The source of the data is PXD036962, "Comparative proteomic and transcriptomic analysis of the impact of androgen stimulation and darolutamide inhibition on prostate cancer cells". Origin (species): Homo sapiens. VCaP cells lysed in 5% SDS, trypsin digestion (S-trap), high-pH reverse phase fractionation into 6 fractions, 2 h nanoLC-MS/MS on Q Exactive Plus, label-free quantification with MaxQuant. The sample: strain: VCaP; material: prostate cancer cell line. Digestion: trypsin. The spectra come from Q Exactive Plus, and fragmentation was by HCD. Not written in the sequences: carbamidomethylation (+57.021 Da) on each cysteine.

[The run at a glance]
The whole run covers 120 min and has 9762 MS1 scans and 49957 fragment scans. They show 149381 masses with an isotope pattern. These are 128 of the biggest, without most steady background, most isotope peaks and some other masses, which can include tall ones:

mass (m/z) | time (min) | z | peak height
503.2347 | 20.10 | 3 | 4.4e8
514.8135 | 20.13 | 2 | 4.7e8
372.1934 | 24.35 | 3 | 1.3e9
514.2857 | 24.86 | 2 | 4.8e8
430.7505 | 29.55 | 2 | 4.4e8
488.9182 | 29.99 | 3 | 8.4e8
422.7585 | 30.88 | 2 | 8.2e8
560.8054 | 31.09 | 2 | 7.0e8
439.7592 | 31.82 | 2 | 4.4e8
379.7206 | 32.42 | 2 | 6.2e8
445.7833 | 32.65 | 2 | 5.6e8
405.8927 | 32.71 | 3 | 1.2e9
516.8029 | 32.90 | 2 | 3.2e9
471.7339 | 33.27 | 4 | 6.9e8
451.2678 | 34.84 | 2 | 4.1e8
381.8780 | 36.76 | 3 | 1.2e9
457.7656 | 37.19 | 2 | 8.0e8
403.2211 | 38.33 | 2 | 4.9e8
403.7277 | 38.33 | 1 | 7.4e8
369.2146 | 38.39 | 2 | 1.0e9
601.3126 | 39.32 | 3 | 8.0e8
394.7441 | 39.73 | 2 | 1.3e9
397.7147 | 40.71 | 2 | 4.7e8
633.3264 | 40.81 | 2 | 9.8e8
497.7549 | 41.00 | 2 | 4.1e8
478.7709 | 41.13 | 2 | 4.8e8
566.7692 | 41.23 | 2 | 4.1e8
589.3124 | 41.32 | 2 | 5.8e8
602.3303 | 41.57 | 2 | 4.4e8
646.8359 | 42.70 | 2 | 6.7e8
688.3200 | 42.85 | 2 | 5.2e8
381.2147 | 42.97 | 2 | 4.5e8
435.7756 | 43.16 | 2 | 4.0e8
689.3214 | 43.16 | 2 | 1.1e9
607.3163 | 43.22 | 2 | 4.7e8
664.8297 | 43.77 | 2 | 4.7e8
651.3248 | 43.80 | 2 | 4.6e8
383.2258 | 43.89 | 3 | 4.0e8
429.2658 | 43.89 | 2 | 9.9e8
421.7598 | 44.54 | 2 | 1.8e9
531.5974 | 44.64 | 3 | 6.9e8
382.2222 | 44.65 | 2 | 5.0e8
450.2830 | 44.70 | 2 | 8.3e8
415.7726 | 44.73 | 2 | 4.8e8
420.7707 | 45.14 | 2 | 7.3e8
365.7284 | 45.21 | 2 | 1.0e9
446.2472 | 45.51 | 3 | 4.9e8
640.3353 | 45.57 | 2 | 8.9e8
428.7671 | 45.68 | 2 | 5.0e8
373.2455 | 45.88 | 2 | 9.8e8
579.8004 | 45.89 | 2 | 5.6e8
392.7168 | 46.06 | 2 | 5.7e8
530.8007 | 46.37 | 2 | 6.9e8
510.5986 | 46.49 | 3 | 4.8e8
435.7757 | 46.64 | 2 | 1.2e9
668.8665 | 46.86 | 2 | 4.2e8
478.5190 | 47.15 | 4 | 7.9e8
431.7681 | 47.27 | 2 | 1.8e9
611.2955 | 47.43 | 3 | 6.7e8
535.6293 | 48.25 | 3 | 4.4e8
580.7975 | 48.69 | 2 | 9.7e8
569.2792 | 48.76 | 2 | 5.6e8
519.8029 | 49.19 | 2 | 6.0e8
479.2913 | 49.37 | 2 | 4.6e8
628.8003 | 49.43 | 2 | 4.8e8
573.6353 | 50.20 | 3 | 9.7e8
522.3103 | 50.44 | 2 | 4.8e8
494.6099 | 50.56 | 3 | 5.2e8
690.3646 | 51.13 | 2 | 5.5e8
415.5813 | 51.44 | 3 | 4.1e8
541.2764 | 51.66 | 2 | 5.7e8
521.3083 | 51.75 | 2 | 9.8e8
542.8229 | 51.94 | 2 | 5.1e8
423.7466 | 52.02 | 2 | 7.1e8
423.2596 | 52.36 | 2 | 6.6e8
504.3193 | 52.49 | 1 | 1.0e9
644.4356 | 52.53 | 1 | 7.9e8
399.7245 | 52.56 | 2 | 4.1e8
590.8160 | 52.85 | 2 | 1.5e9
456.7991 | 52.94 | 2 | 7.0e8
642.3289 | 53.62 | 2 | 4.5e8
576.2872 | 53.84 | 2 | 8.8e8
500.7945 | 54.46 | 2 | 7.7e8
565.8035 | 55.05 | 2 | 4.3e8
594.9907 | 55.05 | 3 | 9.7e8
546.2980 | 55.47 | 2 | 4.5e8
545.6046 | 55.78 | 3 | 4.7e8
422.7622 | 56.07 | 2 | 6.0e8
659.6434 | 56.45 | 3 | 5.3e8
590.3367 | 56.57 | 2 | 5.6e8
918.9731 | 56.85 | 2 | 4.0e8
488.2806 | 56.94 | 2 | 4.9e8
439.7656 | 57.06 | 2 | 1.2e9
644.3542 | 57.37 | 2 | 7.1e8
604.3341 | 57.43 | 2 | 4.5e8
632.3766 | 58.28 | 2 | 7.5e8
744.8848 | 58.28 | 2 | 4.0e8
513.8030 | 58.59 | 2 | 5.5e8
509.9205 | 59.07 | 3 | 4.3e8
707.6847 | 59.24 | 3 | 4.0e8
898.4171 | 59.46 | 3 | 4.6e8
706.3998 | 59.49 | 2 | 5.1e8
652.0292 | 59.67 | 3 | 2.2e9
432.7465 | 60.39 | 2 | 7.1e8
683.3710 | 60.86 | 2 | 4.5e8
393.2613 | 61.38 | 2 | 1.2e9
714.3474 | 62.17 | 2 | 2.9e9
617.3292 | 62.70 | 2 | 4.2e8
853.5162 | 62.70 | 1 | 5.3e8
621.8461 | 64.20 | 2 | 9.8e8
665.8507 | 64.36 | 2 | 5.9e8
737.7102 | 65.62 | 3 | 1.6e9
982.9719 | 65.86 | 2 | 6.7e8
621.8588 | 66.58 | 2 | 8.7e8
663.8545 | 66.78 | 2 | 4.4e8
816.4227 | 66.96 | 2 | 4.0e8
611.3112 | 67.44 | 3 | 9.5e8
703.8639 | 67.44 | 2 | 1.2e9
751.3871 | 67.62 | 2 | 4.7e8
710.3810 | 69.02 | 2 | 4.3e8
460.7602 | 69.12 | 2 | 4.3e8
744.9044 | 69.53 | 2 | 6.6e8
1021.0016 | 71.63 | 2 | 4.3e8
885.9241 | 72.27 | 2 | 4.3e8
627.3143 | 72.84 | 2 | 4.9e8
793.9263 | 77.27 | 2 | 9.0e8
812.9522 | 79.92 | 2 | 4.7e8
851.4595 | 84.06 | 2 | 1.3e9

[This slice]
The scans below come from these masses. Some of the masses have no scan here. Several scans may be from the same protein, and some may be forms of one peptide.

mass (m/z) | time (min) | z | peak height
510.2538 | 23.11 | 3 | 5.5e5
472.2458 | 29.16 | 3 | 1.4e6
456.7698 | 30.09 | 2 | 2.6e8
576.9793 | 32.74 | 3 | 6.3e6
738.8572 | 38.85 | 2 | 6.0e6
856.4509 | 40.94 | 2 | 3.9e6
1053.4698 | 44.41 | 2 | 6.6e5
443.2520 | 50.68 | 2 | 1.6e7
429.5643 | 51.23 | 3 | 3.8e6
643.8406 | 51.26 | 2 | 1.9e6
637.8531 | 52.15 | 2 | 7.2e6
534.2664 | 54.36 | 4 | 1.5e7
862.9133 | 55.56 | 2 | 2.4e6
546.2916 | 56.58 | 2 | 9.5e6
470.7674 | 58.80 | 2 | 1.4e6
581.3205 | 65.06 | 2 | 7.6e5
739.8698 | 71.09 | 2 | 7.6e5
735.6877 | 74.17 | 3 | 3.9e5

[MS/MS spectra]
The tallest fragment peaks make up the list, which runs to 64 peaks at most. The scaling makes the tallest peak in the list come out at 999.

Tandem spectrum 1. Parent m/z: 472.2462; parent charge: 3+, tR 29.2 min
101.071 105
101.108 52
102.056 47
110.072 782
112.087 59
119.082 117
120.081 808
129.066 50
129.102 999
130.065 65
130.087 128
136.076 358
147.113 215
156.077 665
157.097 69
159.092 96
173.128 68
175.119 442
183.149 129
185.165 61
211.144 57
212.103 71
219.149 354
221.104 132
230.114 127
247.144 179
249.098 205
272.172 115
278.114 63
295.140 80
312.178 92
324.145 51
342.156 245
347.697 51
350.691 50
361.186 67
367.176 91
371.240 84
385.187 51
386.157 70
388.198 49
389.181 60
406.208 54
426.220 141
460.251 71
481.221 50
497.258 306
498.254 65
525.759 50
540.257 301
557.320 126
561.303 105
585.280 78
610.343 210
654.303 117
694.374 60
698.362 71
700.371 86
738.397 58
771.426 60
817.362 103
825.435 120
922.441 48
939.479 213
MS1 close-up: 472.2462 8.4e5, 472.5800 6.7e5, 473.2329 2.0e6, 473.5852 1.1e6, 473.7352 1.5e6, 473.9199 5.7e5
Assigned peaks:
mz,ion
175.119,y1 +R
312.178,y2 +H
426.220,y3 +N
497.258,y4 +A
610.343,y5 +L
738.397,y6 +Q
825.435,y7 +S
939.479,y8 +N
247.144,b2 +VF
922.441,y8-NH3
525.759,y9-NH3++
219.149,a2
101.071,imm Q
110.072,imm H
112.087,imm R-NH3
120.081,imm F
Possible identities:
  VFTQNSQLANHR (99%)
From: Zinc finger protein 160 (ZNF160, Q9HCG1)

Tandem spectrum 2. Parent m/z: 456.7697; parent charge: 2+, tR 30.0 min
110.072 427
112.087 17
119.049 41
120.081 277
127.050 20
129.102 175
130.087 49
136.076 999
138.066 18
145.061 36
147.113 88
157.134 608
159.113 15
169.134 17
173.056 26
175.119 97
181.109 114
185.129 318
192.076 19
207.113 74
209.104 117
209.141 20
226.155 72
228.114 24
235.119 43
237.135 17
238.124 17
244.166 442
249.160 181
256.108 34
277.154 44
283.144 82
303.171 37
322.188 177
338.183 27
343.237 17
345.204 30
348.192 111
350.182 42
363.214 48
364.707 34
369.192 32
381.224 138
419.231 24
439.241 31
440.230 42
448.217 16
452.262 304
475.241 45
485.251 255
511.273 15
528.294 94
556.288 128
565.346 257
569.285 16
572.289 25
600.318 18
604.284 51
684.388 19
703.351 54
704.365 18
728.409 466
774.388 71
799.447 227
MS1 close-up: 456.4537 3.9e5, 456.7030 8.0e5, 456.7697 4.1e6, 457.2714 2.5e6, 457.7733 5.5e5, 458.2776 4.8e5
Assigned peaks:
mz,ion
147.113,y1 +K
244.166,y2 +P
381.224,y3 +H
452.262,y4 +A
565.346,y5 +I
728.409,y6 +Y
364.707,y6++
799.447,y7 +A
185.129,b2 +LA
348.192,b3 +Y
129.102,y1-H2O
130.087,y1-NH3
226.155,y2-H2O
363.214,y3-H2O
157.134,a2
181.109,internal AH-CO
209.104,internal AH
235.119,internal HP
249.160,internal YI-CO
277.154,internal YI
322.188,internal IAH
419.231,internal AYIA
485.251,internal YIAH
110.072,imm H
136.076,imm Y
Possible identities:
  LAYIAHPK (99%)
From: Large ribosomal subunit protein eL29 (RPL29, P47914)

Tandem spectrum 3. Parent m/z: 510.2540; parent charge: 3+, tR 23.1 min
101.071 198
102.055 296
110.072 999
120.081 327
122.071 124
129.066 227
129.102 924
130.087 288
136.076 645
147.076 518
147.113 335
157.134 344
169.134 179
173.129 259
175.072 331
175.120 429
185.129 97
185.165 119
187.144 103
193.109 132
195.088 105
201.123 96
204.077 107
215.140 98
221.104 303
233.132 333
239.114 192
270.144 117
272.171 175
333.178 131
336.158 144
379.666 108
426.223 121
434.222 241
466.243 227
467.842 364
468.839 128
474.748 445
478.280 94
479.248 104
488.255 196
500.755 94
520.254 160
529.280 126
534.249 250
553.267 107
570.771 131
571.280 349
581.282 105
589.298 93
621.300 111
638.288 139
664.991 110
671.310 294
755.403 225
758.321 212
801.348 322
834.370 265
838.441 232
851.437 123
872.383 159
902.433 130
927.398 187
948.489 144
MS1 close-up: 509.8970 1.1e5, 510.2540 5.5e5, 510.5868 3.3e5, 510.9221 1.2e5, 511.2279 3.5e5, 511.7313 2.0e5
Assigned peaks:
mz,ion
147.113,y1 +K
333.178,y3 +GE
434.222,y4 +T
571.280,y5 +H
755.403,y7 +AI
902.433,y8 +M[Oxidation]
520.254,y9++ +H
570.771,y10++ +T
621.300,y11++ +T
175.072,b2 +SS
129.102,y1-H2O
130.087,y1-NH3
553.267,y5-H2O
838.441,y8-CH4SO
488.255,y9-CH4SO++
589.298,y11-CH4SO++
270.144,b3-H2O
147.076,a2
102.055,imm E
110.072,imm H
Possible identities:
  SSLTTHM[Oxidation]AIHTGEK (99%)
From: Zinc finger protein 160 (ZNF160, Q9HCG1)

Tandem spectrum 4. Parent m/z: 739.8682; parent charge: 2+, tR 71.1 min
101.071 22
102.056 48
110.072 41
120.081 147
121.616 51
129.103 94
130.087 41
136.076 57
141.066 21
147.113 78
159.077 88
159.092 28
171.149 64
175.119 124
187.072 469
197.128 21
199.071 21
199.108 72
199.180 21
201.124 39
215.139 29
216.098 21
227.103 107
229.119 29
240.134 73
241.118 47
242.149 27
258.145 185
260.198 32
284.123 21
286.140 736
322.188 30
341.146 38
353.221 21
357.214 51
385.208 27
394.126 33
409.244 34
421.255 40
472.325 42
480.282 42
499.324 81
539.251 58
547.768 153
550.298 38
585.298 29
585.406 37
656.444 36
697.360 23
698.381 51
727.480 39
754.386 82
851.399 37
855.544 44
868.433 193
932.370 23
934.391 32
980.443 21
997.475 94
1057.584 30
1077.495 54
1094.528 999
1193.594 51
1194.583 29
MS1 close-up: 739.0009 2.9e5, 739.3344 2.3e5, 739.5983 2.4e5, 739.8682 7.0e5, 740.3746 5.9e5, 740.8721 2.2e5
Assigned peaks:
mz,ion
175.119,y1 +R
322.188,y2 +F
421.255,y3 +V
550.298,y4 +E
754.386,y6 +GF
868.433,y7 +N
997.475,y8 +E
1094.528,y9 +P
547.768,y9++
1193.594,y10 +V
187.072,b2 +GE
286.140,b3 +V
385.208,b4 +V
851.399,y7-NH3
980.443,y8-NH3
1077.495,y9-NH3
539.251,y9-NH3++
159.077,a2
258.145,a3
357.214,a4
197.128,internal VP
199.108,internal PE-CO
201.124,internal EV-CO
227.103,internal PE
229.119,internal EV
341.146,internal PEN
102.056,imm E
120.081,imm F
Possible identities:
  GEVVPENGFEVFR (99%)
From: Histone-lysine N-methyltransferase 2A (KMT2A, Q03164)

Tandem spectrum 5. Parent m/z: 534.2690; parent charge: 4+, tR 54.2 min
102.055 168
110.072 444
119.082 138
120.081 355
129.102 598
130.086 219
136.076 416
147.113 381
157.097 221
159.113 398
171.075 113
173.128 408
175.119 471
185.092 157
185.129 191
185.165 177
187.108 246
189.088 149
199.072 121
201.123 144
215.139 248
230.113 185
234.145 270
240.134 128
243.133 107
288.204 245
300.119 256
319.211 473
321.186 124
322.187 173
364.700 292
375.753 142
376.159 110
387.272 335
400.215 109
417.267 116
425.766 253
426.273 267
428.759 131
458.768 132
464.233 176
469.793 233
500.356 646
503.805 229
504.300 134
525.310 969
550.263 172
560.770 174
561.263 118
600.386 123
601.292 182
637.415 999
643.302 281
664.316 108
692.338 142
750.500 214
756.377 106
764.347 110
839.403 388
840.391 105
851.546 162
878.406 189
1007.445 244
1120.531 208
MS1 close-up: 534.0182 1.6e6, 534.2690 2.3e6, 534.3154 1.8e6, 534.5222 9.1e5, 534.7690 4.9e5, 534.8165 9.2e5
Assigned peaks: none made
Possible identities: none found

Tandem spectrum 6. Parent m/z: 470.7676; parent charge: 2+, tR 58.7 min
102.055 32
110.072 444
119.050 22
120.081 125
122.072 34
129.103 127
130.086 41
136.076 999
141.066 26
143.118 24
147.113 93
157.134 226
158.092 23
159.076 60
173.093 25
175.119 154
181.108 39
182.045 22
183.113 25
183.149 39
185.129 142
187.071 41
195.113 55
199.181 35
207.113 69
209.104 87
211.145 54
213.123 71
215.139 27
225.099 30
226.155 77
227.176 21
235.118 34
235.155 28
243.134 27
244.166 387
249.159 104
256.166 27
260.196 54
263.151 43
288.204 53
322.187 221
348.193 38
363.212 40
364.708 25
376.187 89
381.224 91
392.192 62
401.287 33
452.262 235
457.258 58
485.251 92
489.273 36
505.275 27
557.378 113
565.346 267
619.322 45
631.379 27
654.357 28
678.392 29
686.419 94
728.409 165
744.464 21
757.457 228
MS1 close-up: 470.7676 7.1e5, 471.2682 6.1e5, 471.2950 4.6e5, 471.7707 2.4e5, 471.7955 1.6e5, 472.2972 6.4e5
Against scan 2, the neutral mass is about 28.00 Da heavier. Recurring here: scan 2's y1, y2, y3, y4, y5, y6 and y6++. Shifted by that mass: scan 2's b2 to 213.123, b3 to 376.187.
Assigned peaks:
mz,ion
147.113,y1 +K
244.166,y2 +P
381.224,y3 +H
452.262,y4 +A
565.346,y5 +I
728.409,y6 +Y
364.708,y6++
213.123,b2 +[Formyl]-LA
376.187,b3 +Y
489.273,b4 +I
129.103,y1-H2O
130.086,y1-NH3
226.155,y2-H2O
363.212,y3-H2O
195.113,b2-H2O
185.129,a2
348.193,a3
181.108,internal AH-CO
209.104,internal AH
235.118,internal HP
322.187,internal IAH
485.251,internal YIAH
110.072,imm H
136.076,imm Y
Possible identities:
  [Formyl]-LAYIAHPK (90%)
From: Large ribosomal subunit protein eL29 (RPL29, P47914)

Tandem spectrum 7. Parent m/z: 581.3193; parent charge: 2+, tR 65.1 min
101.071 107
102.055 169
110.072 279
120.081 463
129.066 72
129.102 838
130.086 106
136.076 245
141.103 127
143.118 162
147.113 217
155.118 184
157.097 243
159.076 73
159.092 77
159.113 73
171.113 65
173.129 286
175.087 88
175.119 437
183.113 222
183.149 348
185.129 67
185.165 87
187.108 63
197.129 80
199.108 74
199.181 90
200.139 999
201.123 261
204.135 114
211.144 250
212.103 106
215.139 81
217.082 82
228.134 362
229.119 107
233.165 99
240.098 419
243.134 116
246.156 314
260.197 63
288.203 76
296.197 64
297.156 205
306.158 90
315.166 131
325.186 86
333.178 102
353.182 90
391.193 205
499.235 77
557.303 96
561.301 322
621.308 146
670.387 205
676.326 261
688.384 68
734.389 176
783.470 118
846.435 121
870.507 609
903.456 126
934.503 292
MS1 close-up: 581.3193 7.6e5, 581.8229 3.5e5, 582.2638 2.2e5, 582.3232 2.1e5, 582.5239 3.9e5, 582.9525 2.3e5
Assigned peaks:
mz,ion
175.119,y1 +R
246.156,y2 +A
621.308,y5 +IM[Oxidation]D
734.389,y6 +I
934.503,y8 +SL
228.134,b2 +NI
315.166,b3 +S
557.303,y5-CH4SO
670.387,y6-CH4SO
783.470,y7-CH4SO
870.507,y8-CH4SO
297.156,b3-H2O
200.139,a2
Possible identities:
  NISLIIM[Oxidation]DAR (99%)
From: Ubiquitin carboxyl-terminal hydrolase 8 (USP8, P40818)

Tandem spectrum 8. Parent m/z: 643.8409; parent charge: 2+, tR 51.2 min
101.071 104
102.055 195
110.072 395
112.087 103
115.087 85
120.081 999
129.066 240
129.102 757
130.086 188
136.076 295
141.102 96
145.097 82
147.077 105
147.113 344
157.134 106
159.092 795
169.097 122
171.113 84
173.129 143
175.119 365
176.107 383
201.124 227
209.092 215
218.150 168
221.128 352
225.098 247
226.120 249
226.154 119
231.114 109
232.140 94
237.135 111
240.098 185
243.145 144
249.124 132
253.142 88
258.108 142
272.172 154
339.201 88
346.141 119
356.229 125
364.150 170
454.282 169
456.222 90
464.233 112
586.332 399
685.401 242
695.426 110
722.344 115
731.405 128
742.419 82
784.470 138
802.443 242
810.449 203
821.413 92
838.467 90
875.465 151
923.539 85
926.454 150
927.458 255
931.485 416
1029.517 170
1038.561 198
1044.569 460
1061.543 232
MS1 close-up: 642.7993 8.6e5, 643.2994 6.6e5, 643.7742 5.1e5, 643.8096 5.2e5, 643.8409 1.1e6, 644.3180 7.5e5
Assigned peaks:
mz,ion
147.113,y1 +K
218.150,y2 +A
454.282,y4 +HV
695.426,y6 +LQ
810.449,y7 +D
923.539,y8 +L
1038.561,y9 +D
249.124,b2 +FT
364.150,b3 +D
129.102,y1-H2O
130.086,y1-NH3
201.124,y2-NH3
231.114,b2-H2O
346.141,b3-H2O
221.128,a2
101.071,imm Q
110.072,imm H
120.081,imm F
Possible identities:
  FTDLDLQHVAK (99%)
From: Peroxisomal ATPase PEX1 (PEX1, O43933)

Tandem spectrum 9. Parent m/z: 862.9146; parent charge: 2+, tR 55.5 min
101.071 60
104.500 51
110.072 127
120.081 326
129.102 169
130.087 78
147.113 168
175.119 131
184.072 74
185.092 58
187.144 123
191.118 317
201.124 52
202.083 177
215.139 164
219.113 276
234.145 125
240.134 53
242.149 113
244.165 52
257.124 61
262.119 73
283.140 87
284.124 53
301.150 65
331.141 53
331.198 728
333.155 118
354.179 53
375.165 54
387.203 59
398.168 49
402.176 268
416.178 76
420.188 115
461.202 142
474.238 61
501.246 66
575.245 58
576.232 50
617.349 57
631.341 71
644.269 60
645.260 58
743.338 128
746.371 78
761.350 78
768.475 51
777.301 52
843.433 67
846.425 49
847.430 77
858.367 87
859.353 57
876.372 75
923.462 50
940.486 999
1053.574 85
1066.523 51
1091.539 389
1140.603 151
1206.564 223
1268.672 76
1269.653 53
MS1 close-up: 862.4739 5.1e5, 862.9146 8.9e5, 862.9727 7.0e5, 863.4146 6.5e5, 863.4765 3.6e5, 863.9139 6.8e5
Assigned peaks:
mz,ion
147.113,y1 +K
234.145,y2 +S
331.198,y3 +P
631.341,y6 +NSV
746.371,y7 +D
1091.539,y10 +PTF
1206.564,y11 +D
219.113,b2 +AF
333.155,b3 +N
420.188,b4 +S
129.102,y1-H2O
130.087,y1-NH3
402.176,b4-H2O
501.246,b5-H2O
191.118,a2
184.072,internal NS-H2O
185.092,internal PS
202.083,internal NS
262.119,internal FN
283.140,internal NSV-H2O
301.150,internal NSV
416.178,internal NSVD
461.202,internal DPTF
575.245,internal PTFDN
120.081,imm F
Possible identities:
  AFNSVDPTFDNSVPSK (99%)
From: DnaJ homolog subfamily C member 2 (DNAJC2, Q99543)
Apparently also in the isolation window: TLLQQSLPPESQQVR, charge 2, m/z 862.47; its peaks: y1 175.119, b2 215.139, y7 843.433, y8 940.486, y9 1053.574, y10 1140.603

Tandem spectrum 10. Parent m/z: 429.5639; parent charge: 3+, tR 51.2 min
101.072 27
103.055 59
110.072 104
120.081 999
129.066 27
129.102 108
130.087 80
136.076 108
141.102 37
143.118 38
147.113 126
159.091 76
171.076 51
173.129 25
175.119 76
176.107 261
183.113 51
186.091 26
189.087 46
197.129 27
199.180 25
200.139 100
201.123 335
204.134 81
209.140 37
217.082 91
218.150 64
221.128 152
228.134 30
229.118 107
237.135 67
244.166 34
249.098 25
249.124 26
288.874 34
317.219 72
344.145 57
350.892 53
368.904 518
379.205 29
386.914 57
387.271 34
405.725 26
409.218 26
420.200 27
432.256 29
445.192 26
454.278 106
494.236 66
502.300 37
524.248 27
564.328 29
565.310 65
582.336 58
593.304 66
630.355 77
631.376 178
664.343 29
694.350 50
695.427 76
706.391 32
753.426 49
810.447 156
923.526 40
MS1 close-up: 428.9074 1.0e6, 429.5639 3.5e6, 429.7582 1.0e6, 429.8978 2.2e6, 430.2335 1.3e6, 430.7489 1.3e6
The same neutral mass as scan 8, in a different charge state and at about the same time. Recurring here: that scan's b2, y1, y2, y4, y6, y7 and y8.
Assigned peaks:
mz,ion
147.113,y1 +K
218.150,y2 +A
317.219,y3 +V
454.278,y4 +H
582.336,y5 +Q
695.427,y6 +L
810.447,y7 +D
405.725,y7++
923.526,y8 +L
249.124,b2 +FT
129.102,y1-H2O
130.087,y1-NH3
200.139,y2-H2O
201.123,y2-NH3
565.310,y5-NH3
221.128,a2
189.087,internal TD-CO
209.140,internal HV-CO
217.082,internal TD
229.118,internal DL
237.135,internal HV
344.145,internal DLD
445.192,internal TDLD
494.236,internal DLQH
101.072,imm Q
110.072,imm H
120.081,imm F
Possible identities:
  FTDLDLQHVAK (99%)
From: Peroxisomal ATPase PEX1 (PEX1, O43933)

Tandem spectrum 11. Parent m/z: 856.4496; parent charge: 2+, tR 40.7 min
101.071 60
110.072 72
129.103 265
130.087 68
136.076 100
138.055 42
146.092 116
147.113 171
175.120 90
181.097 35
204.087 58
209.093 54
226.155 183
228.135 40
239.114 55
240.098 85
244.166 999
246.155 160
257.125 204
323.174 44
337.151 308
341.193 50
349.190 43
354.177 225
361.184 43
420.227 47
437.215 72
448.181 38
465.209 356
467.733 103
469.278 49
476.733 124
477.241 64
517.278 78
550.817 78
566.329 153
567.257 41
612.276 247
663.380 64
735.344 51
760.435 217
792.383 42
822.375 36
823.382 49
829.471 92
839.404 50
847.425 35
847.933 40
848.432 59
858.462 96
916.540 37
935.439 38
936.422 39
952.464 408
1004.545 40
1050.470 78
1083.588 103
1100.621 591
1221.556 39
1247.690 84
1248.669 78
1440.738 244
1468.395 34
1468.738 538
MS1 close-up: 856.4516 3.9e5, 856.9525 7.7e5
Assigned peaks:
mz,ion
147.113,y1 +K
244.166,y2 +P
469.278,y4 +PQ
566.329,y5 +P
663.380,y6 +P
760.435,y7 +P
916.540,y8 +R
1100.621,y10 +PS
550.817,y10++
1247.690,y11 +F
209.093,b2 +[Gln->pyro-Glu]-QP
337.151,b3 +Q
465.209,b4 +Q
612.276,b5 +F
952.464,b8 +PSR
476.733,b8++
1468.738,b13
129.103,y1-H2O
130.087,y1-NH3
226.155,y2-H2O
1083.588,y10-NH3
448.181,b4-NH3
935.439,b8-NH3
467.733,b8-H2O++
181.097,a2
437.215,a4
1440.738,a13
847.933,prec-NH3++
257.125,internal QQ
323.174,internal PPQ
341.193,internal PSR
354.177,internal PQQ
420.227,internal PPPQ
517.278,internal PPPPQ
101.071,imm Q
848.432,prec-NH3++ M+1
Possible identities:
  [Gln->pyro-Glu]-QPQQFPSRPPPPQPK (99%)
From: Disintegrin and metalloproteinase domain-containing protein 9 (ADAM9, Q13443)

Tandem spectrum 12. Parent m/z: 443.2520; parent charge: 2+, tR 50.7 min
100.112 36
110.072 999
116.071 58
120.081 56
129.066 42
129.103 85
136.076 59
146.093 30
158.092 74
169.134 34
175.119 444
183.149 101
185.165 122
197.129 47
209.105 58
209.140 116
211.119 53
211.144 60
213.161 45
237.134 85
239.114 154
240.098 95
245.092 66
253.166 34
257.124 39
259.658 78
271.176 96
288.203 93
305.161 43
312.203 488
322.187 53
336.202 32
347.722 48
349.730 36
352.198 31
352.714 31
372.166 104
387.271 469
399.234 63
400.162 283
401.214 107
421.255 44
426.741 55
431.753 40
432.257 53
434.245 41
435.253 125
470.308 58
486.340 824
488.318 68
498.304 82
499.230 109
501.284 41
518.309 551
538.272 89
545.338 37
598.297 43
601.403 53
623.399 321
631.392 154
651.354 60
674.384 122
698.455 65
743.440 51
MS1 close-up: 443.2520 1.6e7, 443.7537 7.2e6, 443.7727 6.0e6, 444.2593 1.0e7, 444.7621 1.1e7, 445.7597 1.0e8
Assigned peaks:
mz,ion
175.119,y1 +R
288.203,y2 +L
387.271,y3 +V
486.340,y4 +V
623.399,y5 +H
312.203,y5++
347.722,y6++ +A
400.162,b3 +[Formyl]-YAH
499.230,b4 +V
598.297,b5 +V
158.092,y1-NH3
271.176,y2-NH3
245.092,b2-H2O
372.166,a3
434.245,prec-H2O++
185.165,internal VL-CO
209.105,internal AH
209.140,internal HV-CO
213.161,internal VL
237.134,internal HV
336.202,internal HVV
110.072,imm H
136.076,imm Y
Possible identities:
  [Formyl]-YAHVVLR (85%)
From: Small ribosomal subunit protein uS13 (RPS18, P62269)

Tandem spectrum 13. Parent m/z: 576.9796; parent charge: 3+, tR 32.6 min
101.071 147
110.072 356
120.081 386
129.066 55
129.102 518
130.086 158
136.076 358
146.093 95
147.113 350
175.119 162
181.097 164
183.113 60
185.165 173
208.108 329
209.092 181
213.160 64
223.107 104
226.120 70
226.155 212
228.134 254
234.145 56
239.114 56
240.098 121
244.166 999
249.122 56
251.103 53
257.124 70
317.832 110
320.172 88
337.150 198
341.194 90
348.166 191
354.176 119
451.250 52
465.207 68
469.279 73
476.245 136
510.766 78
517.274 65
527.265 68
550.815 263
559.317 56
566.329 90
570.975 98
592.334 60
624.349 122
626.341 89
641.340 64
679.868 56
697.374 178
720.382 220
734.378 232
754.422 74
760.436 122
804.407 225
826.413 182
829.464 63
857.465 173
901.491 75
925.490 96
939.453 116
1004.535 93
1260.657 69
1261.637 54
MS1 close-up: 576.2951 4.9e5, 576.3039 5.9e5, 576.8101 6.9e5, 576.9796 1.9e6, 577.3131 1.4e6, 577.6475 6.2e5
Against scan 11, this peptide measures about 17.03 Da heavier. The peaks in common include scan 11's y1, y2, y4, y5, y7 and y10++. Moved by the same mass: that scan's b2 to 226.120, b3 to 354.176.
Assigned peaks:
mz,ion
147.113,y1 +K
244.166,y2 +P
469.279,y4 +PQ
566.329,y5 +P
760.436,y7 +PP
550.815,y10++ +PSR
624.349,y11++ +F
226.120,b2 +QP
354.176,b3 +Q
1260.657,b11
129.102,y1-H2O
130.086,y1-NH3
226.155,y2-H2O
679.868,y12-NH3++
208.108,b2-H2O
209.092,b2-NH3
337.150,b3-NH3
465.207,b4-NH3
476.245,b8-H2O++
734.378,b13-H2O++
101.071,a1
570.975,prec-H2O+++
257.124,internal QQ
341.194,internal PSR
517.274,internal PPPPQ
120.081,imm F
Possible identities:
  QPQQFPSRPPPPQPK (99%)
From: Disintegrin and metalloproteinase domain-containing protein 9 (ADAM9, Q13443)

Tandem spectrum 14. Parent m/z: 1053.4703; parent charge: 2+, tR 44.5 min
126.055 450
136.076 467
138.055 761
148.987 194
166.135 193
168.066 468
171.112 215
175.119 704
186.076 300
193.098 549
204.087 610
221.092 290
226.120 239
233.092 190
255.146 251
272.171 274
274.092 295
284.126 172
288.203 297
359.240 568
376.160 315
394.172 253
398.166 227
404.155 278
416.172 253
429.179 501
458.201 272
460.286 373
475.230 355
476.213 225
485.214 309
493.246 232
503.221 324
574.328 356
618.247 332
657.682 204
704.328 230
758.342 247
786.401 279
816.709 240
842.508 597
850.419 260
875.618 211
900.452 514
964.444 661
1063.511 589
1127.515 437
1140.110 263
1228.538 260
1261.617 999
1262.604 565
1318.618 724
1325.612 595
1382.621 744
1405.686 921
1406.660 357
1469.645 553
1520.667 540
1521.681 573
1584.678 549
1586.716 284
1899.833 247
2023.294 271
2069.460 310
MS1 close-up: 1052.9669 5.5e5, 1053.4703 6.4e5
Assigned peaks:
mz,ion
175.119,y1 +R
288.203,y2 +L
359.240,y3 +A
460.286,y4 +T
574.328,y5 +N
850.419,y7 +EM[Oxidation]
964.444,y8 +N
1127.515,y9 +Y
1325.612,y11 +PT
1382.621,y12 +G
1469.645,y13 +S
1584.678,y14 +D
221.092,b2 +GY
704.328,y6-NH3
900.452,y8-CH4SO
1063.511,y9-CH4SO
1261.617,y11-CH4SO
404.155,b5-H2O
503.221,b6-H2O
618.247,b7-H2O
193.098,a2
476.213,internal PTYN
136.076,imm Y
Possible identities:
  GYGGSVDSGPTYNEM[Oxidation]NTALR picked at isotope +1 (99%)
From: Disintegrin and metalloproteinase domain-containing protein 9 (ADAM9, Q13443)

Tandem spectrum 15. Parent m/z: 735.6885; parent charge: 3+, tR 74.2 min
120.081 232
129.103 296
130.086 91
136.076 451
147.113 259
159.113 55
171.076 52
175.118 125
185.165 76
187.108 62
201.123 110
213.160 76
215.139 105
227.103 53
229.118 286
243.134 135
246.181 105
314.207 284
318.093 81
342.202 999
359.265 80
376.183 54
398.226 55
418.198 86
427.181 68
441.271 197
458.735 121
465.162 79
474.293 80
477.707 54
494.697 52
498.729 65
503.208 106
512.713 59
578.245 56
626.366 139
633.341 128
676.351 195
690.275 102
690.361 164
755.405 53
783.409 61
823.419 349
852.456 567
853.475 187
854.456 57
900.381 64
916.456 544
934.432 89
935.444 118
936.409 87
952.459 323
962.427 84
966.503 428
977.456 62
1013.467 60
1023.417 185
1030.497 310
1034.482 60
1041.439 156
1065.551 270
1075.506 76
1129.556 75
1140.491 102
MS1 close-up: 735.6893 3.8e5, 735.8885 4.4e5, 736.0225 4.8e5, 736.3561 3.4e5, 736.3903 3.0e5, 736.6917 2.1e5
Assigned peaks:
mz,ion
147.113,y1 +K
246.181,y2 +V
359.265,y3 +I
474.293,y4 +D
676.351,y6 +SD
823.419,y7 +F
952.459,y8 +E
1065.551,y9 +L
690.275,b6
427.181,b7++ +Y
477.707,b8++ +T
1041.439,b9 +S
1140.491,b10 +V
129.103,y1-H2O
130.086,y1-NH3
935.444,y8-NH3
1023.417,b9-H2O
512.713,b9-NH3++
318.093,internal SDD
342.202,internal VLE
465.162,internal FSDD
120.081,imm F
136.076,imm Y
Possible identities:
  KM[Oxidation]DQGNYTSVLEFSDDIVK (99%)
From: Histone-lysine N-methyltransferase 2A (KMT2A, Q03164)

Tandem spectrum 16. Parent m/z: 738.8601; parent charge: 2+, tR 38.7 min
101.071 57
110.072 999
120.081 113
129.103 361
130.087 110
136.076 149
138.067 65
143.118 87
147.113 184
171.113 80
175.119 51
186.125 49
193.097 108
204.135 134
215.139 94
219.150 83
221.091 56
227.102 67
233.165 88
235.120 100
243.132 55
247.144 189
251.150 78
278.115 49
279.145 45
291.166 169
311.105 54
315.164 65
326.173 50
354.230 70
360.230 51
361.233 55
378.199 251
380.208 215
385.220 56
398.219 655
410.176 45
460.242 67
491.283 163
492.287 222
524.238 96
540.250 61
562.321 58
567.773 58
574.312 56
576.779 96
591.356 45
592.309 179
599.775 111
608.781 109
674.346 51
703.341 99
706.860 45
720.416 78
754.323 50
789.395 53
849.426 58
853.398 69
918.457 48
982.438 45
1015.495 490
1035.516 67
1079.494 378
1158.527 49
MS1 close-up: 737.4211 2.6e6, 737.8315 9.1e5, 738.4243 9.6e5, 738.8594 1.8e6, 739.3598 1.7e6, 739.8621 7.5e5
Assigned peaks:
mz,ion
147.113,y1 +K
524.238,y4 +TM[Oxidation]E
754.323,y6 +TE
853.398,y7 +V
982.438,y8 +E
1079.494,y9 +P
540.250,y9++
608.781,y10++ +H
398.219,b3 +FLH
129.103,y1-H2O
130.087,y1-NH3
460.242,y4-CH4SO
789.395,y7-CH4SO
1015.495,y9-CH4SO
576.779,y10-CH4SO++
599.775,y10-H2O++
380.208,b3-H2O
233.165,a2
706.860,prec-CH4SO++
227.102,internal PE
235.120,internal HP
251.150,internal LH
326.173,internal PEV
110.072,imm H
120.081,imm F
Possible identities:
  FLHPEVTETM[Oxidation]EK (99%)
From: Ubiquitin-like protein 4A (UBL4A, P11441)

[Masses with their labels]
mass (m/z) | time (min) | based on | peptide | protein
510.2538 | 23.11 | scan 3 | SSLTTHM[Oxidation]AIHTGEK | ZNF160
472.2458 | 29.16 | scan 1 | VFTQNSQLANHR | ZNF160
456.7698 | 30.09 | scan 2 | LAYIAHPK | RPL29
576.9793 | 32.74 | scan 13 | QPQQFPSRPPPPQPK | ADAM9
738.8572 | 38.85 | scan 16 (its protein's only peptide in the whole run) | FLHPEVTETM[Oxidation]EK | UBL4A (rests on one peptide)
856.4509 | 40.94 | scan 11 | [Gln->pyro-Glu]-QPQQFPSRPPPPQPK | ADAM9
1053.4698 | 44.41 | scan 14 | GYGGSVDSGPTYNEM[Oxidation]NTALR picked at isotope +1 | ADAM9
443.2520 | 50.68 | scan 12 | [Formyl]-YAHVVLR | RPS18
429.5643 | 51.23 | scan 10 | FTDLDLQHVAK | PEX1
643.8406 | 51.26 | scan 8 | FTDLDLQHVAK | PEX1
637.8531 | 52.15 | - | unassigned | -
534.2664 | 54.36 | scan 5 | unassigned | -
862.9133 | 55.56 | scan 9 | AFNSVDPTFDNSVPSK | DNAJC2
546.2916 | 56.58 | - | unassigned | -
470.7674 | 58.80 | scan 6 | [Formyl]-LAYIAHPK | RPL29
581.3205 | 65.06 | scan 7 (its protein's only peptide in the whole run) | NISLIIM[Oxidation]DAR | USP8 (rests on one peptide)
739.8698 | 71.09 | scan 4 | GEVVPENGFEVFR | KMT2A
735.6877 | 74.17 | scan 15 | KM[Oxidation]DQGNYTSVLEFSDDIVK | KMT2A

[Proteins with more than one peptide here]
- Scans 1 and 3: 2 peptides of Zinc finger protein 160 (ZNF160, Q9HCG1). These scans cover residues 489-500 and 774-787 of its 818 residues.
- Scans 4 and 15: 2 peptides of Histone-lysine N-methyltransferase 2A (KMT2A, Q03164). These scans cover residues 1714-1732 and 1983-1995 of its 3969 residues.
- Scans 11, 13 and 14: 2 peptides of Disintegrin and metalloproteinase domain-containing protein 9 (ADAM9, Q13443). These scans cover residues 677-696 and 782-796 of its 819 residues.